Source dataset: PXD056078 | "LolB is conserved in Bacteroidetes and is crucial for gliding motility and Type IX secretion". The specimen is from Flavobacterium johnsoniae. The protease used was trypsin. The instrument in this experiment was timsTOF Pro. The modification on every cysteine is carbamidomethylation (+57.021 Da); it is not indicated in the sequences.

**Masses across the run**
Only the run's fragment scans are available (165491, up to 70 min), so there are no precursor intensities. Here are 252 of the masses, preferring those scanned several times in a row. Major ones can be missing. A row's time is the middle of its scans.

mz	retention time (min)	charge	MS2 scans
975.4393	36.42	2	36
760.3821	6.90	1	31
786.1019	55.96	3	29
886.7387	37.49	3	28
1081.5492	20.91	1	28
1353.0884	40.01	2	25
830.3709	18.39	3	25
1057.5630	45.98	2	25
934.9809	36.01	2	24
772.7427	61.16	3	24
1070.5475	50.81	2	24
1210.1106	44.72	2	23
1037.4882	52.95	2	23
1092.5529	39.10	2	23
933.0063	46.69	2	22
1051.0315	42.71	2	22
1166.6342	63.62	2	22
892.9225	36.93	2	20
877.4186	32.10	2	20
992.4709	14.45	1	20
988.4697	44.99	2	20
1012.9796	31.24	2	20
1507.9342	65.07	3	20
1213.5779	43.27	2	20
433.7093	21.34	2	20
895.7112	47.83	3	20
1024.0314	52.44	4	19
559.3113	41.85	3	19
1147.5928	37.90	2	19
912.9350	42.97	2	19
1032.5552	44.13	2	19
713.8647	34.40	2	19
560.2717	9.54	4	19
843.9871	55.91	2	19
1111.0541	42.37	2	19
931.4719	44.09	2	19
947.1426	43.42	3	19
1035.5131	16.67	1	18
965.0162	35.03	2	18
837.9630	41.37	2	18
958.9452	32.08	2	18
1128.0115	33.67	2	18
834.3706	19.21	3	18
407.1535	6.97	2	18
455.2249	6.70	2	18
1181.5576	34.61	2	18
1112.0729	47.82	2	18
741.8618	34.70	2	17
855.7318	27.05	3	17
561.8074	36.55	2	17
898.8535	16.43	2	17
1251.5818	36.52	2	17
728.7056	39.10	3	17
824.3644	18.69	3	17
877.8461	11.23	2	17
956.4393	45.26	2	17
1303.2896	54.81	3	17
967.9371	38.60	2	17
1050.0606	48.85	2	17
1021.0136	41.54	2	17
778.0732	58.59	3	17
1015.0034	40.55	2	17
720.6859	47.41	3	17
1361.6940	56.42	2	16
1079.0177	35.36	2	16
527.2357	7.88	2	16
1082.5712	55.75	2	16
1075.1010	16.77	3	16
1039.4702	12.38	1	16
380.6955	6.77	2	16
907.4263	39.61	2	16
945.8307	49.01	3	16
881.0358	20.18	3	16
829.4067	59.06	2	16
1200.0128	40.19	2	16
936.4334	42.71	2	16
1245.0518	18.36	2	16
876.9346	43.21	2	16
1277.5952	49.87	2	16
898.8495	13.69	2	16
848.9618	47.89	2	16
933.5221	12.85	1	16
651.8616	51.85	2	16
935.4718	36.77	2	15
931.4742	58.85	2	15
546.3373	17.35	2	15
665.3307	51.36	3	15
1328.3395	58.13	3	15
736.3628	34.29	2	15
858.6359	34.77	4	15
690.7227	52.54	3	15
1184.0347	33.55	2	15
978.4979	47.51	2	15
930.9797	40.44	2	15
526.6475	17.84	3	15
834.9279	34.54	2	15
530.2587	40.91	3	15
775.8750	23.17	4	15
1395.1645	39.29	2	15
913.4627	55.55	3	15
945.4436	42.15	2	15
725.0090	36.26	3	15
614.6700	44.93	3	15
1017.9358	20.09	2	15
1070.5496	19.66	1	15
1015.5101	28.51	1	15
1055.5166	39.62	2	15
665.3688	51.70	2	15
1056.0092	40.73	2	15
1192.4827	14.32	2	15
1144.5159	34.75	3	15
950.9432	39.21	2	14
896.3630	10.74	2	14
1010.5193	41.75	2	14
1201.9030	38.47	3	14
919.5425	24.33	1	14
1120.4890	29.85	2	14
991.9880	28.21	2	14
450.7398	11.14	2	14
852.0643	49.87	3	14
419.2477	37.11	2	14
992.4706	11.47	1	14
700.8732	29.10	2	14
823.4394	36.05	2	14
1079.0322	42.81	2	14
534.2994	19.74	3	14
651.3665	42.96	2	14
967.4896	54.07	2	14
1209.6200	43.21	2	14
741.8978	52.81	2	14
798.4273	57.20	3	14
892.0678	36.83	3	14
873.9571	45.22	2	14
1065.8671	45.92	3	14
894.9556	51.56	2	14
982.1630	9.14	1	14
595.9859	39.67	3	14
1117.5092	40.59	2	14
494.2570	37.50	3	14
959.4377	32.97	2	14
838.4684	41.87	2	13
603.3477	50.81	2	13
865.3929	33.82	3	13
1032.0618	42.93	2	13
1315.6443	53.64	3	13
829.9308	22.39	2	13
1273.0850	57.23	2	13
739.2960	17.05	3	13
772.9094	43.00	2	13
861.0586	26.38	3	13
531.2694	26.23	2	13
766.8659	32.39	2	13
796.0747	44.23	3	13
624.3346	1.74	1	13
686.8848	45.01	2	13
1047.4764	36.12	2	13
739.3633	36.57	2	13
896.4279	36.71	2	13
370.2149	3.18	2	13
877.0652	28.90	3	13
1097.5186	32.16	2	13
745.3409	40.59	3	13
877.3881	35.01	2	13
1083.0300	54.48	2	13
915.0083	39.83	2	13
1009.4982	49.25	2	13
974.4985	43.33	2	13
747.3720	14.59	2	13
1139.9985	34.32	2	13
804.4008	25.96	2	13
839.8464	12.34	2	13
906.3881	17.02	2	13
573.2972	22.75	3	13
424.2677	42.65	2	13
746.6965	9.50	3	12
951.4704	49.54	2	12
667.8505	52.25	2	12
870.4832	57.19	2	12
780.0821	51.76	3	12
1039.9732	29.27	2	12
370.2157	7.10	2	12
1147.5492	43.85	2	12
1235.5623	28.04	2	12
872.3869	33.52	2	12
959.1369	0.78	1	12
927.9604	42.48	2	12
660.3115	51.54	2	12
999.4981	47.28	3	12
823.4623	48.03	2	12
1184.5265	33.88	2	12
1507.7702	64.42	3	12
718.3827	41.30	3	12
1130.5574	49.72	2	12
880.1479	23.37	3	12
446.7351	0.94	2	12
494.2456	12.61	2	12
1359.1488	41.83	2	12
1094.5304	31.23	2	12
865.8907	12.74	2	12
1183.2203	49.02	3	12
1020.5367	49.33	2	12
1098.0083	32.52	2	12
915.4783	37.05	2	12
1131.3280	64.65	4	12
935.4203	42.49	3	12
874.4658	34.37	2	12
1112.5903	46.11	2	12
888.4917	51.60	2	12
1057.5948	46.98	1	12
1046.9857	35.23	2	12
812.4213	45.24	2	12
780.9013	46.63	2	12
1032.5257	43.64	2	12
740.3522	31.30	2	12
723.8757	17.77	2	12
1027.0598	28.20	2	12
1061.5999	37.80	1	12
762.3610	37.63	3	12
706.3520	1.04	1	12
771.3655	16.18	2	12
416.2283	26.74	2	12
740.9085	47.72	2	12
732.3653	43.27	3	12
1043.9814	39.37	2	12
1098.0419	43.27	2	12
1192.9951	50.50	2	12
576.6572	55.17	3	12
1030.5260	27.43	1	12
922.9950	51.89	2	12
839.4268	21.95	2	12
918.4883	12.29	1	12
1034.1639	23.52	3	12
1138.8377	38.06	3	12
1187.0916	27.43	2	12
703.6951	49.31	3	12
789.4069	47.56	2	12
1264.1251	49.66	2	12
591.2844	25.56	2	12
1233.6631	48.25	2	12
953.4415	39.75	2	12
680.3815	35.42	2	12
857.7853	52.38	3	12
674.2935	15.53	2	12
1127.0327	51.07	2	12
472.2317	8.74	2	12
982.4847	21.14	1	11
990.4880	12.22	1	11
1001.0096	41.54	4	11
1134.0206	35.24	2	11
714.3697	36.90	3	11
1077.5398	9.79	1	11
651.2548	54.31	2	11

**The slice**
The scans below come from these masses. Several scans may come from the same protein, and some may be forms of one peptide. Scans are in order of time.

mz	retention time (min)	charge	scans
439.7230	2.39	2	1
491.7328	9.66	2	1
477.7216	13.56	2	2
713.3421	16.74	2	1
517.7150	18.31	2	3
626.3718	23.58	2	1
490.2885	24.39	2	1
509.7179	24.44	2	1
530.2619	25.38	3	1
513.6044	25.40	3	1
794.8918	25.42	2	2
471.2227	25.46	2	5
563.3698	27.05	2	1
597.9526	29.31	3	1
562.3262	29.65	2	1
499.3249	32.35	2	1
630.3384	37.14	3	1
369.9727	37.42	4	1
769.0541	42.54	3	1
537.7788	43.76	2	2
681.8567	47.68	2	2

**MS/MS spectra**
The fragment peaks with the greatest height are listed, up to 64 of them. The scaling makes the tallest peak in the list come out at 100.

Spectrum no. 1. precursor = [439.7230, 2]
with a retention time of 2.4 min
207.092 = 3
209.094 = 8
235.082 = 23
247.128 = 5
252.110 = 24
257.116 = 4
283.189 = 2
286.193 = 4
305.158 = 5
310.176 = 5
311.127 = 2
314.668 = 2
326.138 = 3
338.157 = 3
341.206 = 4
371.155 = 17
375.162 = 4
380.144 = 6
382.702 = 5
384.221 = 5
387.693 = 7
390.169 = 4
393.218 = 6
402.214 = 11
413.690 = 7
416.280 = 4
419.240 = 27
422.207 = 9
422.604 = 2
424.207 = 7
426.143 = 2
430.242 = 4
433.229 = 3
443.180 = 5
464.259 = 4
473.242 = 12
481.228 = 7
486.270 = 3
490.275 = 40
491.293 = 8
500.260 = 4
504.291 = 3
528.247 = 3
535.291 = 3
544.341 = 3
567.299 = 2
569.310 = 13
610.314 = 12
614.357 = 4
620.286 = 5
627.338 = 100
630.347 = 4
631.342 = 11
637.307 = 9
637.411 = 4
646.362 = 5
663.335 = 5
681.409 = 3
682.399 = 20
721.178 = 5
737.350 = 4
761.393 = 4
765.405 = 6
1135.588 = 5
Assignments: y5 627.338, y4 490.275, y3 419.240, b2 252.110, b2-NH3 235.082, b3-H2O 371.155, y5-NH3 610.314, y3-NH3 402.214, y2-NH3 305.158, b4-NH3 443.180, y6++ 382.702
Leading candidate: NHHAPFR
P(correct): 0.99
Source protein: Polyphosphate kinase (ppk, A0A1M5IBI1)

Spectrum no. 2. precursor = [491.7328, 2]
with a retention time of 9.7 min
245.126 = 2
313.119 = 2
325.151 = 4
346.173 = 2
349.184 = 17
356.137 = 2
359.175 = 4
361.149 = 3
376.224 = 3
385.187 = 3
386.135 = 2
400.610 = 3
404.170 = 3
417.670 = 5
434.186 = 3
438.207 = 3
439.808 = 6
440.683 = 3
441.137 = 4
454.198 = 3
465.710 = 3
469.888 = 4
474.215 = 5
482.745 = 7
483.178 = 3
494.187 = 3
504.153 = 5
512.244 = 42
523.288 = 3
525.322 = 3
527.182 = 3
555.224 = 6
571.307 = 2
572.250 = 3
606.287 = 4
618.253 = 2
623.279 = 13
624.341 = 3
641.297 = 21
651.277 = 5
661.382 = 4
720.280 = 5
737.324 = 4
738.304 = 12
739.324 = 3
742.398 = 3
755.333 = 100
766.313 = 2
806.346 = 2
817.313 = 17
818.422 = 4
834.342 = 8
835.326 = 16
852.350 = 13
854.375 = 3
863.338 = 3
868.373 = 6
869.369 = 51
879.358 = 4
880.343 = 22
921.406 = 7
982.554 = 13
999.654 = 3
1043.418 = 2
Assignments: y6 755.333, y7 869.369, y4 512.244, y5 641.297, y3 349.184, y5-H2O 623.279, y7-NH3 852.350, y6-NH3 738.304, b3-NH3 325.151, y6-H2O 737.324, b4-NH3 454.198, int NEYS 494.187, y2-NH3 245.126
Leading candidate: LNNEYSSR
P(correct): 0.99
Source protein: Hydrolase or acyltransferase (Alpha/beta hydrolase superfamily)-like protein (Fjoh_2741, A5FGA9)

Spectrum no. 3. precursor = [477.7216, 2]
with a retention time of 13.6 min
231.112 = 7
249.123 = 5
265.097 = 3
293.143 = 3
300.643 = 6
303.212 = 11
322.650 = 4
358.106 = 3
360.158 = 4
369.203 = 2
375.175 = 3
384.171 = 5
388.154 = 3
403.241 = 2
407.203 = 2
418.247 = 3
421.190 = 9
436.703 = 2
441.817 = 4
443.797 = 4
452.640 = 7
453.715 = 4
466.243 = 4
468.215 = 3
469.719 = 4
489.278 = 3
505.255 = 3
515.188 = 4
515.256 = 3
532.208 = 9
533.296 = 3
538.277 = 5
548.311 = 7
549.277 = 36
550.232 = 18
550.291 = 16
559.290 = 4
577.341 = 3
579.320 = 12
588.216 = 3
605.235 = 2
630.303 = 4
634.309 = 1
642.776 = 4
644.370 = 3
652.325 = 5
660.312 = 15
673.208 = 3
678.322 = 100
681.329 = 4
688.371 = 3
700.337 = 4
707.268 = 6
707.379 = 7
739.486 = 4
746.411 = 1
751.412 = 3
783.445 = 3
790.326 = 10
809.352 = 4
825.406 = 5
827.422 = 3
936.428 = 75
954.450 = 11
Assignments: y5 678.322, y4 549.277, y5-H2O 660.312, y2 303.212, b6-H2O 790.326, a2 249.123, y6 825.406, b3-H2O 388.154, y3 418.247
Leading candidate: EFEMDRK
P(correct): 0.99
Source protein: Hydrolase or acyltransferase (Alpha/beta hydrolase superfamily)-like protein (Fjoh_2741, A5FGA9)

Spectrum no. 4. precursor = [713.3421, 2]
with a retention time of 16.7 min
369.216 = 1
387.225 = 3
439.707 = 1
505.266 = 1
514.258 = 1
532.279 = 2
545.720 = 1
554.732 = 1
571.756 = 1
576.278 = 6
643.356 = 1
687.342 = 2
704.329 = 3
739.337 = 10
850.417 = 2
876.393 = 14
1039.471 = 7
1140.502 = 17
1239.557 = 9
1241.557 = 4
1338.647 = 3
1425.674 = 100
Assignments: p 1425.674, y9 1140.502, y7 876.393, y6 739.337, y10 1239.557, y8 1039.471, y5 576.278, p-H2O++ 704.329, y11 1338.647, b4 387.225, b6 687.342, b5-H2O 532.279, b7 850.417, b4-H2O 369.216
Leading candidate: SVVTYHYGQSER
P(correct): 0.99
Source protein: Hydrolase or acyltransferase (Alpha/beta hydrolase superfamily)-like protein (Fjoh_2741, A5FGA9)

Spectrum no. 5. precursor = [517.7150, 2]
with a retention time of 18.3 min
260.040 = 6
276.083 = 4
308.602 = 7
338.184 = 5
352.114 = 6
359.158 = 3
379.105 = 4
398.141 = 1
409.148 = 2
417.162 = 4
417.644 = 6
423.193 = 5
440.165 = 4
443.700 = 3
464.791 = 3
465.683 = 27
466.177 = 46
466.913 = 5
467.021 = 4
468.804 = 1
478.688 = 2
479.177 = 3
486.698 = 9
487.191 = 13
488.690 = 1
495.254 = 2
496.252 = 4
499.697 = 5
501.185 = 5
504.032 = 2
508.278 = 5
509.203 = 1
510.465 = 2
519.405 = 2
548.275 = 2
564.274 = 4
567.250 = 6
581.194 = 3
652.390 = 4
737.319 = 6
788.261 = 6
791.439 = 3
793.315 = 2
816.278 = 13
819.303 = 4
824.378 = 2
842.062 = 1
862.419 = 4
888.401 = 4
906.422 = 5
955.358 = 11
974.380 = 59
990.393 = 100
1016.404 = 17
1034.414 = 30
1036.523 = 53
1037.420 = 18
Assignments: y2 338.184, y4 496.252, p-NH3++ 509.203
Leading candidate: M[Oxidation]DEFSAYR
P(correct): 0.90
Source protein: Hydrolase or acyltransferase (Alpha/beta hydrolase superfamily)-like protein (Fjoh_2741, A5FGA9)

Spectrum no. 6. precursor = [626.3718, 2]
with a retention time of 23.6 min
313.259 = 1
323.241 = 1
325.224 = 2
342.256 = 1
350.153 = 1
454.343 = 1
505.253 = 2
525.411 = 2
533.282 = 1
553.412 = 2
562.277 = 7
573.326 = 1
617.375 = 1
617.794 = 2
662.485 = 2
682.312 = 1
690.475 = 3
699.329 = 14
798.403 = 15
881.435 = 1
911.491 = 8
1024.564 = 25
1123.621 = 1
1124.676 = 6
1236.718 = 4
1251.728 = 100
Assignments: y9 1024.564, y7 798.403, y6 699.329, y8 911.491, y5 562.277, b6 690.475, y4 505.253, b5 553.412, a5 525.411, p-H2O++ 617.375, b3-H2O 323.241, b4 454.343, y10 1123.621, a3 313.259, y6-NH3 682.312
Leading candidate: KVLLVHGWSGR
P(correct): 0.99
Source protein: Hydrolase or acyltransferase (Alpha/beta hydrolase superfamily)-like protein (Fjoh_2741, A5FGA9)

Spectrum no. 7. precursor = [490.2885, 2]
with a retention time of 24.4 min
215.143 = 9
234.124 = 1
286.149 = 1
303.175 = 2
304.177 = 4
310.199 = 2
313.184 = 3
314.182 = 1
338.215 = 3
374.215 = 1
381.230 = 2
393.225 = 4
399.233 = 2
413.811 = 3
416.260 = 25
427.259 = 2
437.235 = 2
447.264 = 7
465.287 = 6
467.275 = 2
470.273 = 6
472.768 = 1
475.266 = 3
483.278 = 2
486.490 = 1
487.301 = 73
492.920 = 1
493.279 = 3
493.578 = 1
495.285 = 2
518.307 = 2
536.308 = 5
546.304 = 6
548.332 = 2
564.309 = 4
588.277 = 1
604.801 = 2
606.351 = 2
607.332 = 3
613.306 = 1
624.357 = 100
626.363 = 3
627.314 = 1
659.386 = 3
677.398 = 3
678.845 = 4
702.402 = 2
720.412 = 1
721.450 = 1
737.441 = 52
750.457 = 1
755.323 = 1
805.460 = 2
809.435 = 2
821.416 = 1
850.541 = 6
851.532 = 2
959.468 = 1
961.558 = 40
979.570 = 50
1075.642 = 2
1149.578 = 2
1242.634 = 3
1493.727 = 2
Assignments: y6 624.357, y5 487.301, y7 737.441, p 979.570, y4 416.260, a2 215.143, y8 850.541, b5-H2O 546.304, y5-NH3 470.273, b5 564.309, int HALA 393.225, b4-H2O 475.266, b4 493.279, y6-NH3 607.332, b6 677.398, b6-H2O 659.386, int ALAG 313.184, y3 303.175, b8 805.460, y4-NH3 399.233, y7-NH3 720.412, y3-NH3 286.149
Leading candidate: EILHALAGR
P(correct): 0.99
Source protein: Polyphosphate kinase (ppk, A0A1M5IBI1)

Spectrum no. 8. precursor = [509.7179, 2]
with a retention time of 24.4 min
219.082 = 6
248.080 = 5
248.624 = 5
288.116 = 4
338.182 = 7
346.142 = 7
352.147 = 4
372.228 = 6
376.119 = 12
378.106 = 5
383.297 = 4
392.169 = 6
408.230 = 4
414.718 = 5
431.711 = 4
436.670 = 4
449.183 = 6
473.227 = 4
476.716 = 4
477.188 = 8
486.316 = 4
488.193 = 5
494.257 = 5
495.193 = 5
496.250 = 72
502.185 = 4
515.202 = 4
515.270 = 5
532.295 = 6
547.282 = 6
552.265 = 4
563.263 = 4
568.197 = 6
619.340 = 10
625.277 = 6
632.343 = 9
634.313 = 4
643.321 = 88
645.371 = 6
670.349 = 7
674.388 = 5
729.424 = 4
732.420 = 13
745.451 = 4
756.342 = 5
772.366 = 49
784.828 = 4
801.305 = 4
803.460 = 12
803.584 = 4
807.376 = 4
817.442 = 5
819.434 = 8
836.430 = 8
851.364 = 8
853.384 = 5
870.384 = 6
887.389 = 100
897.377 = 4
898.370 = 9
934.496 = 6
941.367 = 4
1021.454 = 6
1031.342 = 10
Assignments: y7 887.389, y5 643.321, y4 496.250, y6 772.366, b3 376.119, y2 338.182, a2 219.082
Leading candidate: MDEFSAYR
P(correct): 0.99
Source protein: Hydrolase or acyltransferase (Alpha/beta hydrolase superfamily)-like protein (Fjoh_2741, A5FGA9)

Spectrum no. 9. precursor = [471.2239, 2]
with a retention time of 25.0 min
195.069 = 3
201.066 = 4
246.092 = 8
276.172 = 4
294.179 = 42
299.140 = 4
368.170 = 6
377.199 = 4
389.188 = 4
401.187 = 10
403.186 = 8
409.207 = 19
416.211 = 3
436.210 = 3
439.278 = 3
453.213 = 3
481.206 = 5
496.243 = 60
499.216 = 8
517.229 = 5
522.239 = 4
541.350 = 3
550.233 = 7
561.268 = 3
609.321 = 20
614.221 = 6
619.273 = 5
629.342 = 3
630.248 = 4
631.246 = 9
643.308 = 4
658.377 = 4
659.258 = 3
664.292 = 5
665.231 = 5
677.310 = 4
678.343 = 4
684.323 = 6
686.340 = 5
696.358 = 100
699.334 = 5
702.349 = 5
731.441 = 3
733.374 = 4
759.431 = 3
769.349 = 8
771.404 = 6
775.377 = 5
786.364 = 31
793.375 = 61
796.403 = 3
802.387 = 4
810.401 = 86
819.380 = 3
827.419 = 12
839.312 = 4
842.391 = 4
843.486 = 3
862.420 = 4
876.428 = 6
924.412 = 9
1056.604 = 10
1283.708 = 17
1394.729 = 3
Assignments: y6 696.358, y7 810.401, y7-NH3 793.375, y4 496.243, y2 294.179, y5 609.321, y3 409.207, b6-NH3 631.246, b2 246.092, int SLSD 403.186, y6-H2O 678.343, y2-H2O 276.172, b6-H2O 630.248
Leading candidate: MNSLSDFK
P(correct): 0.99
Source protein: Polyphosphate kinase (ppk, A0A1M5IBI1)

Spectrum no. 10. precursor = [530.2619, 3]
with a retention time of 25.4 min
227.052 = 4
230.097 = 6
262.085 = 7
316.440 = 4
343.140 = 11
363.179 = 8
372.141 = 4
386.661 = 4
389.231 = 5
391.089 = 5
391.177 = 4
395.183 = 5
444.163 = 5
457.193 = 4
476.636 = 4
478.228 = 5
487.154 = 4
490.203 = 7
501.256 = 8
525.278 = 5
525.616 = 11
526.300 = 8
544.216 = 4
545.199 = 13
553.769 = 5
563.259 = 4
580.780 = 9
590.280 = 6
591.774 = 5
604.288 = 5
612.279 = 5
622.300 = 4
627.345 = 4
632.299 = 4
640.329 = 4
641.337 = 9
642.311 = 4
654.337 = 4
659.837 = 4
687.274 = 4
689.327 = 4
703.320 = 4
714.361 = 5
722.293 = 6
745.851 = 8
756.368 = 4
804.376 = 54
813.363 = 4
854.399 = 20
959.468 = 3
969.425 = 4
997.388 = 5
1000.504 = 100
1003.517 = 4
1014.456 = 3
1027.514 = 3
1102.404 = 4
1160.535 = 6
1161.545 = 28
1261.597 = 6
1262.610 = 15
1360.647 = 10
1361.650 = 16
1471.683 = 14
Assignments: y8 1000.504, y6 804.376, y11 isotope 1361.650, y12-H2O 1471.683, int YDHE 545.199, y11 1360.647, y5 641.337, y9++ 580.780, y4 526.300, int TC 262.085, y10 1261.597, y9 1160.535, b10-H2O++ 591.774, int PVYDH 612.279, y10-H2O++ 622.300
Leading candidate: VEVTCPVYDHEIK
P(correct): 0.99
Source protein: Polyphosphate kinase (ppk, A0A1M5IBI1)

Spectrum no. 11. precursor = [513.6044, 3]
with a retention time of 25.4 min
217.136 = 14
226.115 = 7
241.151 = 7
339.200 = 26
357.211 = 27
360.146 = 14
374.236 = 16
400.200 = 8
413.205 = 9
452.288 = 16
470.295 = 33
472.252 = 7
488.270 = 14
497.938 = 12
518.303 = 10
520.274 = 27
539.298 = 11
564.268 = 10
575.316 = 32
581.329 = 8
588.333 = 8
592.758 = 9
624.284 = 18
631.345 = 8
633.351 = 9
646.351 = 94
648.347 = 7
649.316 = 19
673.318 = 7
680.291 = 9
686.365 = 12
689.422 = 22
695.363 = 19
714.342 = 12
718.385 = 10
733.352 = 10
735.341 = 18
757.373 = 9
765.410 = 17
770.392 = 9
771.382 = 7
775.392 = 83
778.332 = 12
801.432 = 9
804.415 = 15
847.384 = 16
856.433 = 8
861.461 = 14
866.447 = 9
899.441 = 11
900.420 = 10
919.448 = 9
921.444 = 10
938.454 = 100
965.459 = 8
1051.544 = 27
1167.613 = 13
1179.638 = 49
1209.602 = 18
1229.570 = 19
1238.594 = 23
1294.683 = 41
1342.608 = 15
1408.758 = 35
Assignments: y9 938.454, y7 646.351, y8 775.392, y11 1179.638, y12 1294.683, int IDKL 470.295, y6 575.316, y10 1051.544, y4-NH3 357.211, int DKLY 520.274, y13-H2O++ 695.363, y4 374.236, a2 217.136, y9-NH3 921.444, y8-H2O 757.373
Leading candidate: MIDKLYEASNAGVK
P(correct): 0.99
Source protein: Polyphosphate kinase (ppk, A0A1M5IBI1)

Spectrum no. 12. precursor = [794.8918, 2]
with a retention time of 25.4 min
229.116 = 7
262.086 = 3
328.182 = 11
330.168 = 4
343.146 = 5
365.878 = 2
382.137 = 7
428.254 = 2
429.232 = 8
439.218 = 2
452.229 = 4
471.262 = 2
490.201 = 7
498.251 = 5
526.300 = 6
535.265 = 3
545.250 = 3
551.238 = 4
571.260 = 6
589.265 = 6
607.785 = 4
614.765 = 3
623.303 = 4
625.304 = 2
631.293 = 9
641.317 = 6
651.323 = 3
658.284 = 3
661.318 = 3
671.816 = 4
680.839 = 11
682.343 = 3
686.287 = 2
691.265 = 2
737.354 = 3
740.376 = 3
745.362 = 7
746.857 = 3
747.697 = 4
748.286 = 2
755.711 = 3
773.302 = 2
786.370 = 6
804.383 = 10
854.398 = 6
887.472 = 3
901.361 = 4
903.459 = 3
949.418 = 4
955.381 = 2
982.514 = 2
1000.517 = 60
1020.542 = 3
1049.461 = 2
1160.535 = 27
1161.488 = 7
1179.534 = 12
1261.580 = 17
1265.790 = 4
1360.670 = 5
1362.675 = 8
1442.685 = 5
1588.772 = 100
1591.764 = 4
Same neutral mass as scan 10, in a different charge state and at about the same time. The peaks in common include scan 10's y4, y6, y8, y9, y10 and y11.
Assignments: y8 1000.517, y9 1160.535, y10 1261.580, b3 328.182, y11++ 680.839, y6 804.383, y10++ 631.293, b4 429.232, b2 229.116, int DHE 382.137, y12++ 745.362, y4 526.300, b5-H2O 571.260, b5 589.265, y5 641.317, p-NH3++ 786.370, y11 1360.670, b12 1442.685, y5-H2O 623.303, y7++ 452.229, y11-H2O++ 671.816, y7 903.459, int TC 262.086, y8-H2O 982.514
Leading candidate: VEVTCPVYDHEIK
P(correct): 0.99
Source protein: Polyphosphate kinase (ppk, A0A1M5IBI1)

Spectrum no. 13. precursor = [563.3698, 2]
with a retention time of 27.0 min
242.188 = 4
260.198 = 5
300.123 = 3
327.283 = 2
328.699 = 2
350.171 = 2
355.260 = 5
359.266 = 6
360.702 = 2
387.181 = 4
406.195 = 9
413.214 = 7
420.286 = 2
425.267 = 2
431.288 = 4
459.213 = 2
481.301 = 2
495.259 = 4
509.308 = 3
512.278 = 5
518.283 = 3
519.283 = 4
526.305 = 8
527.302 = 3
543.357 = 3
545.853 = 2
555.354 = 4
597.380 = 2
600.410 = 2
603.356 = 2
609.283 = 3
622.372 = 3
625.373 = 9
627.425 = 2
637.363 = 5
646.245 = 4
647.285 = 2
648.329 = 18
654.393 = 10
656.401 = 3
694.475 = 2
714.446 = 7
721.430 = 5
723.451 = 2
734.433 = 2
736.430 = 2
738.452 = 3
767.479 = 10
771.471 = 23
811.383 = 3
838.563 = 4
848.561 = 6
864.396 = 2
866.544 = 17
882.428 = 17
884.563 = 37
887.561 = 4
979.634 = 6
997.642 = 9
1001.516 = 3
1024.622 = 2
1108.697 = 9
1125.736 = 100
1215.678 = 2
Assignments: p 1125.736, y8 884.563, y7 771.471, b8 866.544, b6 654.393, b7 767.479, y9 997.642, int LGNQ 413.214, y6 714.446, b9 979.634, y3 359.266, y2 260.198, b6-NH3 637.363, b2 242.188, b5-NH3 509.308, b8-NH3++ 425.267, y5 600.410
Leading candidate: KILGNQIVIK
P(correct): 0.99
Source protein: Hydrolase or acyltransferase (Alpha/beta hydrolase superfamily)-like protein (Fjoh_2741, A5FGA9)

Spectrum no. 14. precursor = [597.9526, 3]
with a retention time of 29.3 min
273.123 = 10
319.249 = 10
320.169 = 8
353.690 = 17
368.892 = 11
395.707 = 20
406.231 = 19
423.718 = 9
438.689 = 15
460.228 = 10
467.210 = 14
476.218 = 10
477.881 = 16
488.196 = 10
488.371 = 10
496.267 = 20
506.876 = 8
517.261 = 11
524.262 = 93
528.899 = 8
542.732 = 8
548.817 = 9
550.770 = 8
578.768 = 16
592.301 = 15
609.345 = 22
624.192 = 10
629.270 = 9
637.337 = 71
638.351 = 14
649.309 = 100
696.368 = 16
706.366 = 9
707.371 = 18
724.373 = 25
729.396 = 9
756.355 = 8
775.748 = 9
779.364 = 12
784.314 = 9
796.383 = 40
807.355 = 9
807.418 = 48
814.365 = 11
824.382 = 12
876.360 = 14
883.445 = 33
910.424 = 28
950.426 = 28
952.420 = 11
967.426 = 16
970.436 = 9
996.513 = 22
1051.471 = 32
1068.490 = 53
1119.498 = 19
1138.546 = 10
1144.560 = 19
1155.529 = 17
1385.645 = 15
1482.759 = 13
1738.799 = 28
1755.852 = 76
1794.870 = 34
Assignments: y6 649.309, b4 524.262, b5 637.337, y10 1068.490, b7-H2O 807.418, y7 796.383, y10-NH3 1051.471, y8 910.424, y9-NH3 950.426, b6 724.373, a5 609.345, a4 496.267, y4 406.231, y11 1155.529, b6-H2O++ 353.690, y7-NH3 779.364, b15-H2O++ 814.365, y5-H2O 517.261, b6-H2O 706.366, b2 320.169
Leading candidate: RYGFISTGNFNESTAK
P(correct): 0.90
Source protein: Polyphosphate kinase (ppk, A0A1M5IBI1)

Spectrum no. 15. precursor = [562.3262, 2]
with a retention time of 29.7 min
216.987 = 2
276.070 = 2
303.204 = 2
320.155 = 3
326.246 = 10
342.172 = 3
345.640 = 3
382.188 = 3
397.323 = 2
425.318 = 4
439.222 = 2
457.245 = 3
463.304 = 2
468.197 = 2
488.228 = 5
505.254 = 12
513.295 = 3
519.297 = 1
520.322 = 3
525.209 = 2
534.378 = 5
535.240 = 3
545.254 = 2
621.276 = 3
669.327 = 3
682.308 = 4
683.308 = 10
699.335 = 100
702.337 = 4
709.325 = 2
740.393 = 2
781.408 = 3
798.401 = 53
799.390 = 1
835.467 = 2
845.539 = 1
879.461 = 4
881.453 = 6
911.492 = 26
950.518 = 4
Compared with scan 6, the neutral mass is about 128.09 Da lighter. Shared peaks include scan 6's y4, y6, y7 and y8. Shifted by that mass: scan 6's b4 to 326.246 (b3 here), b5 to 425.318 (b4 here).
Assignments: y6 699.335, y7 798.401, y8 911.492, y4 505.254, b3 326.246, y4-NH3 488.228, b4 425.318, y6-NH3 682.308, int LLVH 463.304, y5-NH3 545.254
Leading candidate: VLLVHGWSGR
P(correct): 0.90
Source protein: Hydrolase or acyltransferase (Alpha/beta hydrolase superfamily)-like protein (Fjoh_2741, A5FGA9)

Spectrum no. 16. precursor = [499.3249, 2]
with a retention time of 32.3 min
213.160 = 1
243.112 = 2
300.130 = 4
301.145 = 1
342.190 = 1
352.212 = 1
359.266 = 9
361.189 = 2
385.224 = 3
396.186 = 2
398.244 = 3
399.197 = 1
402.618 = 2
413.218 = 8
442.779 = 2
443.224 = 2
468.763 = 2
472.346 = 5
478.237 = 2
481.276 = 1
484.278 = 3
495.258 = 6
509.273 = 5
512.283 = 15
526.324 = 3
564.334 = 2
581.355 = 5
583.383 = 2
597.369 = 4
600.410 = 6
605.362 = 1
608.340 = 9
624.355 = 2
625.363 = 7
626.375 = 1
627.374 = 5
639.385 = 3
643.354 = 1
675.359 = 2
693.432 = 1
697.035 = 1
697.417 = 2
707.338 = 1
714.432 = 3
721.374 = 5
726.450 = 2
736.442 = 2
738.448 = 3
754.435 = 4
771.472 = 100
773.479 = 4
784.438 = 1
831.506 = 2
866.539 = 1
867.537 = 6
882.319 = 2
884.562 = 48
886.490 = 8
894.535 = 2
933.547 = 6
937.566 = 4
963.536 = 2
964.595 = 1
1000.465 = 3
Relative to scan 13, the neutral mass is about 128.09 Da lighter. The peaks in common include that scan's y3, y5, y7 and y8. Shifted by that mass: that scan's b7 to 639.385 (b6 here), b8 to 738.448 (b7 here).
Assignments: y7 771.472, y8 884.562, y3 359.266, int LGNQ 413.218, y8-NH3 867.537, y5 600.410, b5-NH3 509.273, y4 472.346, int GNQ 300.130, y7-NH3 754.435, b4 398.244, b6 639.385, b7 738.448, y8++ 442.779, y5-NH3 583.383, y6-NH3 697.417, int IV 213.160
Leading candidate: ILGNQIVIK
P(correct): 0.99
Source protein: Hydrolase or acyltransferase (Alpha/beta hydrolase superfamily)-like protein (Fjoh_2741, A5FGA9)

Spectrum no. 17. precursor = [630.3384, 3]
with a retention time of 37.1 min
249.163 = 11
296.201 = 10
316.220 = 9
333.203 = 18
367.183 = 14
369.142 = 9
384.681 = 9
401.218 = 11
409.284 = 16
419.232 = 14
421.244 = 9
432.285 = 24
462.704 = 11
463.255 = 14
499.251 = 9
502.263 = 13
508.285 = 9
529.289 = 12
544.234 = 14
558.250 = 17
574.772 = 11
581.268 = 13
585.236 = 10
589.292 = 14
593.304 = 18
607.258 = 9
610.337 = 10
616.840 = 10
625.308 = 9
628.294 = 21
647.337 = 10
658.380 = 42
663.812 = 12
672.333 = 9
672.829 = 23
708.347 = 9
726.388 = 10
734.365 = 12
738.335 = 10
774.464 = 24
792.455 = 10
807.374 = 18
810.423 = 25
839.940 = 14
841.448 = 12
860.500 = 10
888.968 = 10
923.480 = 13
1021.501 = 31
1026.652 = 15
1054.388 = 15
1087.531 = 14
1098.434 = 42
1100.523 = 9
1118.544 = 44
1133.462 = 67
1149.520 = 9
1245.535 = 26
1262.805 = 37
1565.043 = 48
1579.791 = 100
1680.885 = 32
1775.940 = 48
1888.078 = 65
Assignments: y14 1579.791, y16 1775.940, y6 658.380, y4 432.285, y15++ 839.940
Leading candidate: IPVLVIHDNDDPEVSVK
P(correct): 0.90
Source protein: Hydrolase or acyltransferase (Alpha/beta hydrolase superfamily)-like protein (Fjoh_2741, A5FGA9)

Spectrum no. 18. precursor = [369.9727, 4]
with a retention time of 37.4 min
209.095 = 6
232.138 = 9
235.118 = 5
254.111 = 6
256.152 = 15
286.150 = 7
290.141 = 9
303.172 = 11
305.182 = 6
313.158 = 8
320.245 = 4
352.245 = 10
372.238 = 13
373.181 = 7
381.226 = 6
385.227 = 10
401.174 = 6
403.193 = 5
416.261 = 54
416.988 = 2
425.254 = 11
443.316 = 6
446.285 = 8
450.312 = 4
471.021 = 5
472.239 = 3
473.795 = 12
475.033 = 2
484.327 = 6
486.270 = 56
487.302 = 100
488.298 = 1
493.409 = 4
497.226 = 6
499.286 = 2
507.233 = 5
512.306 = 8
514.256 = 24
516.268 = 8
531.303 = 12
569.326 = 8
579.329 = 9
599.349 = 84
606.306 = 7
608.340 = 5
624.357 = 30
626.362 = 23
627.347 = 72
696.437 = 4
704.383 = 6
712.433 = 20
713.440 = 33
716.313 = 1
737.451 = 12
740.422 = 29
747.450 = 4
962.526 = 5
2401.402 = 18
Against scan 7, the neutral mass is about 497.30 Da heavier. Recurring here: scan 7's y3, y4, y5, y6 and y7.
Assignments: y5 487.302, a5 599.349, b5 627.347, y4 416.261, y6 624.357, b6 740.422, a6 712.433, b9++ 531.303, y7 737.451, y3 303.172, b10-NH3++ 579.329, y2 232.138, y3-NH3 286.150, int DRE 401.174, y9-NH3 962.526
Leading candidate: LIDREILHALAGR
P(correct): 0.99
Source protein: Polyphosphate kinase (ppk, A0A1M5IBI1)

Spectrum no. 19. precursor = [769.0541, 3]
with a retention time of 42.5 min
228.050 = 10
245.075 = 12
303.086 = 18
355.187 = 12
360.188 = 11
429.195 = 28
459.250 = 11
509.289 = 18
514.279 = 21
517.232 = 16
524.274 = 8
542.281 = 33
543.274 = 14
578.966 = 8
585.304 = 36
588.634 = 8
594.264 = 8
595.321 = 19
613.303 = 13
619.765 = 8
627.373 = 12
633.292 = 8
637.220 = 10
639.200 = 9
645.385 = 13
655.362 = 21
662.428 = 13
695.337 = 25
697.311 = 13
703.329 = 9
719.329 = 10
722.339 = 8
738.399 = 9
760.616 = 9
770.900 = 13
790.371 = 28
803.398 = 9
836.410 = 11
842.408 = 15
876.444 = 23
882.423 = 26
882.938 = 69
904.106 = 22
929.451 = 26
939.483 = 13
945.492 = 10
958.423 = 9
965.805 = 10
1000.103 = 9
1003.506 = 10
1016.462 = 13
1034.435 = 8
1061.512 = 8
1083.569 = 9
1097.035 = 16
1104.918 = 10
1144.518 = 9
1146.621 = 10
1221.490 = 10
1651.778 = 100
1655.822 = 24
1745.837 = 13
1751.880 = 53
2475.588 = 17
Assignments: b5 542.281, y15++ 790.371, b4 429.195, y17++ 882.423, y9 929.451, y7 695.337, b6 655.362, y5 509.289, y8 842.408, y17-H2O 1745.837, a6 627.373, y19++ 1003.506, b5-H2O 524.274, b10 1061.512
Leading candidate: IADELLAN[Deamidated]GYTTISFDAPAHGK
P(correct): 0.85
Source protein: Hydrolase or acyltransferase (Alpha/beta hydrolase superfamily)-like protein (Fjoh_2741, A5FGA9)

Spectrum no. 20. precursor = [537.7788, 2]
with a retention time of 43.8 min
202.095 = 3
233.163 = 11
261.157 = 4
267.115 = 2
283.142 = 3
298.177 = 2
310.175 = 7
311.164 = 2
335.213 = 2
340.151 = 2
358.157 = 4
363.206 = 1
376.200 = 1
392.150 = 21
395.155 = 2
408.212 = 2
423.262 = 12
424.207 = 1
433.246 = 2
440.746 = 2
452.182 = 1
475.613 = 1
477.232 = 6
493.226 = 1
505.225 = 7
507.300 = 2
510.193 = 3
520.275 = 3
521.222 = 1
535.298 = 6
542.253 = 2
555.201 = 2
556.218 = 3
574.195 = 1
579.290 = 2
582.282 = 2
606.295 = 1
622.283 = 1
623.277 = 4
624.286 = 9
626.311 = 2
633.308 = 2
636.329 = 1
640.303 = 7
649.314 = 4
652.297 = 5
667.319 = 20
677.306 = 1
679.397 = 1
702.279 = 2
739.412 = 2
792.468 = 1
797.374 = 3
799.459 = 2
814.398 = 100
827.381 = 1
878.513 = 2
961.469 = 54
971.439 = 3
Assignments: y6 814.398, y7 961.469, y5 667.319, y3 423.262, a2 233.163, int FEDL 505.225, y2 310.175, b5 652.297, y5-H2O 649.314, b2 261.157, y6-NH3 797.374, y4-H2O 520.275, int EDLY 521.222
Leading candidate: IFFEDLYK
P(correct): 0.99
Source protein: Hydrolase or acyltransferase (Alpha/beta hydrolase superfamily)-like protein (Fjoh_2741, A5FGA9)

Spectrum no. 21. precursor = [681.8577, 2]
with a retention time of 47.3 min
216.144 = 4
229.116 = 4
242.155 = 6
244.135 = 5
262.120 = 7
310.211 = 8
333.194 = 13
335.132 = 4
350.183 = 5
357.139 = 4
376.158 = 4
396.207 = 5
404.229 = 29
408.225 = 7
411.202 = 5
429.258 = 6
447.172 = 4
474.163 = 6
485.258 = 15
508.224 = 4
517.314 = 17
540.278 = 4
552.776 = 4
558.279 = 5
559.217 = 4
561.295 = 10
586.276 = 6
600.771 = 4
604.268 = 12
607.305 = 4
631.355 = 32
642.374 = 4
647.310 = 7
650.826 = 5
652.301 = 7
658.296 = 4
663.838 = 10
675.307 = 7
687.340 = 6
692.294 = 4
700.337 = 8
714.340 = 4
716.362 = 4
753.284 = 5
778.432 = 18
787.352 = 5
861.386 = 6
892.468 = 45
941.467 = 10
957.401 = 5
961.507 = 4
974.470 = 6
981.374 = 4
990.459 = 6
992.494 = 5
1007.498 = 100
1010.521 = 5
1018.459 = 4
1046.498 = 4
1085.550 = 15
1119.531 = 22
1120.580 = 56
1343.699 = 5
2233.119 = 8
Assignments: y8 1007.498, y9 1120.580, y7 892.468, y5 631.355, y3 404.229, y6 778.432, y4 517.314, y2 333.194, b8-H2O 941.467, int NF 262.120, y8-NH3 990.459, b6-H2O 714.340
Leading candidate: ELIDNFNIAWK
P(correct): 0.99
Source protein: Polyphosphate kinase (ppk, A0A1M5IBI1)

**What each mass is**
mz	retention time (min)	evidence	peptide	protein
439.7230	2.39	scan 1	NHHAPFR	ppk
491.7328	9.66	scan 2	LNNEYSSR	Hydrolase or acyltransferase (Alpha/beta hydrolase superfamily)-like protein (A5FGA9)
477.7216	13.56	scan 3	EFEMDRK	Hydrolase or acyltransferase (Alpha/beta hydrolase superfamily)-like protein (A5FGA9)
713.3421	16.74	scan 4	SVVTYHYGQSER	Hydrolase or acyltransferase (Alpha/beta hydrolase superfamily)-like protein (A5FGA9)
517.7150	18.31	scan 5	M[Oxidation]DEFSAYR	Hydrolase or acyltransferase (Alpha/beta hydrolase superfamily)-like protein (A5FGA9)
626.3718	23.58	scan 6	KVLLVHGWSGR	Hydrolase or acyltransferase (Alpha/beta hydrolase superfamily)-like protein (A5FGA9)
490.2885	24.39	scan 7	EILHALAGR	ppk
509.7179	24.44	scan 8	MDEFSAYR	Hydrolase or acyltransferase (Alpha/beta hydrolase superfamily)-like protein (A5FGA9)
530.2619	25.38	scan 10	VEVTCPVYDHEIK	ppk
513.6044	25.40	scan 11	MIDKLYEASNAGVK	ppk
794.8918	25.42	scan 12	VEVTCPVYDHEIK	ppk
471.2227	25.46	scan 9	MNSLSDFK	ppk
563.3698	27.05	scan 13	KILGNQIVIK	Hydrolase or acyltransferase (Alpha/beta hydrolase superfamily)-like protein (A5FGA9)
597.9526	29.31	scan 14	RYGFISTGNFNESTAK	ppk
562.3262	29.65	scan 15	VLLVHGWSGR	Hydrolase or acyltransferase (Alpha/beta hydrolase superfamily)-like protein (A5FGA9)
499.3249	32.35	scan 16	ILGNQIVIK	Hydrolase or acyltransferase (Alpha/beta hydrolase superfamily)-like protein (A5FGA9)
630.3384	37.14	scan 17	IPVLVIHDNDDPEVSVK	Hydrolase or acyltransferase (Alpha/beta hydrolase superfamily)-like protein (A5FGA9)
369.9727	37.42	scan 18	LIDREILHALAGR	ppk
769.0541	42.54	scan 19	IADELLAN[Deamidated]GYTTISFDAPAHGK	Hydrolase or acyltransferase (Alpha/beta hydrolase superfamily)-like protein (A5FGA9)
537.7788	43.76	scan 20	IFFEDLYK	Hydrolase or acyltransferase (Alpha/beta hydrolase superfamily)-like protein (A5FGA9)
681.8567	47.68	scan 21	ELIDNFNIAWK	ppk

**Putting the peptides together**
- Scans 1, 7, 9, 10, 11, 12, 14, 18 and 21: 8 peptides of Polyphosphate kinase (ppk, A0A1M5IBI1). These scans cover residues 447-462, 513-525, 533-554, 618-630, 632-642 and 662-668 of its 692 residues.
- Scans 2, 3, 4, 5, 6, 8, 13, 15, 16, 17, 19 and 20: 11 peptides of Hydrolase or acyltransferase (Alpha/beta hydrolase superfamily)-like protein (Fjoh_2741, A5FGA9). These scans cover residues 53-59, 73-95, 102-123, 196-203, 206-213, 216-223, 230-246 and 270-279 of its 288 residues.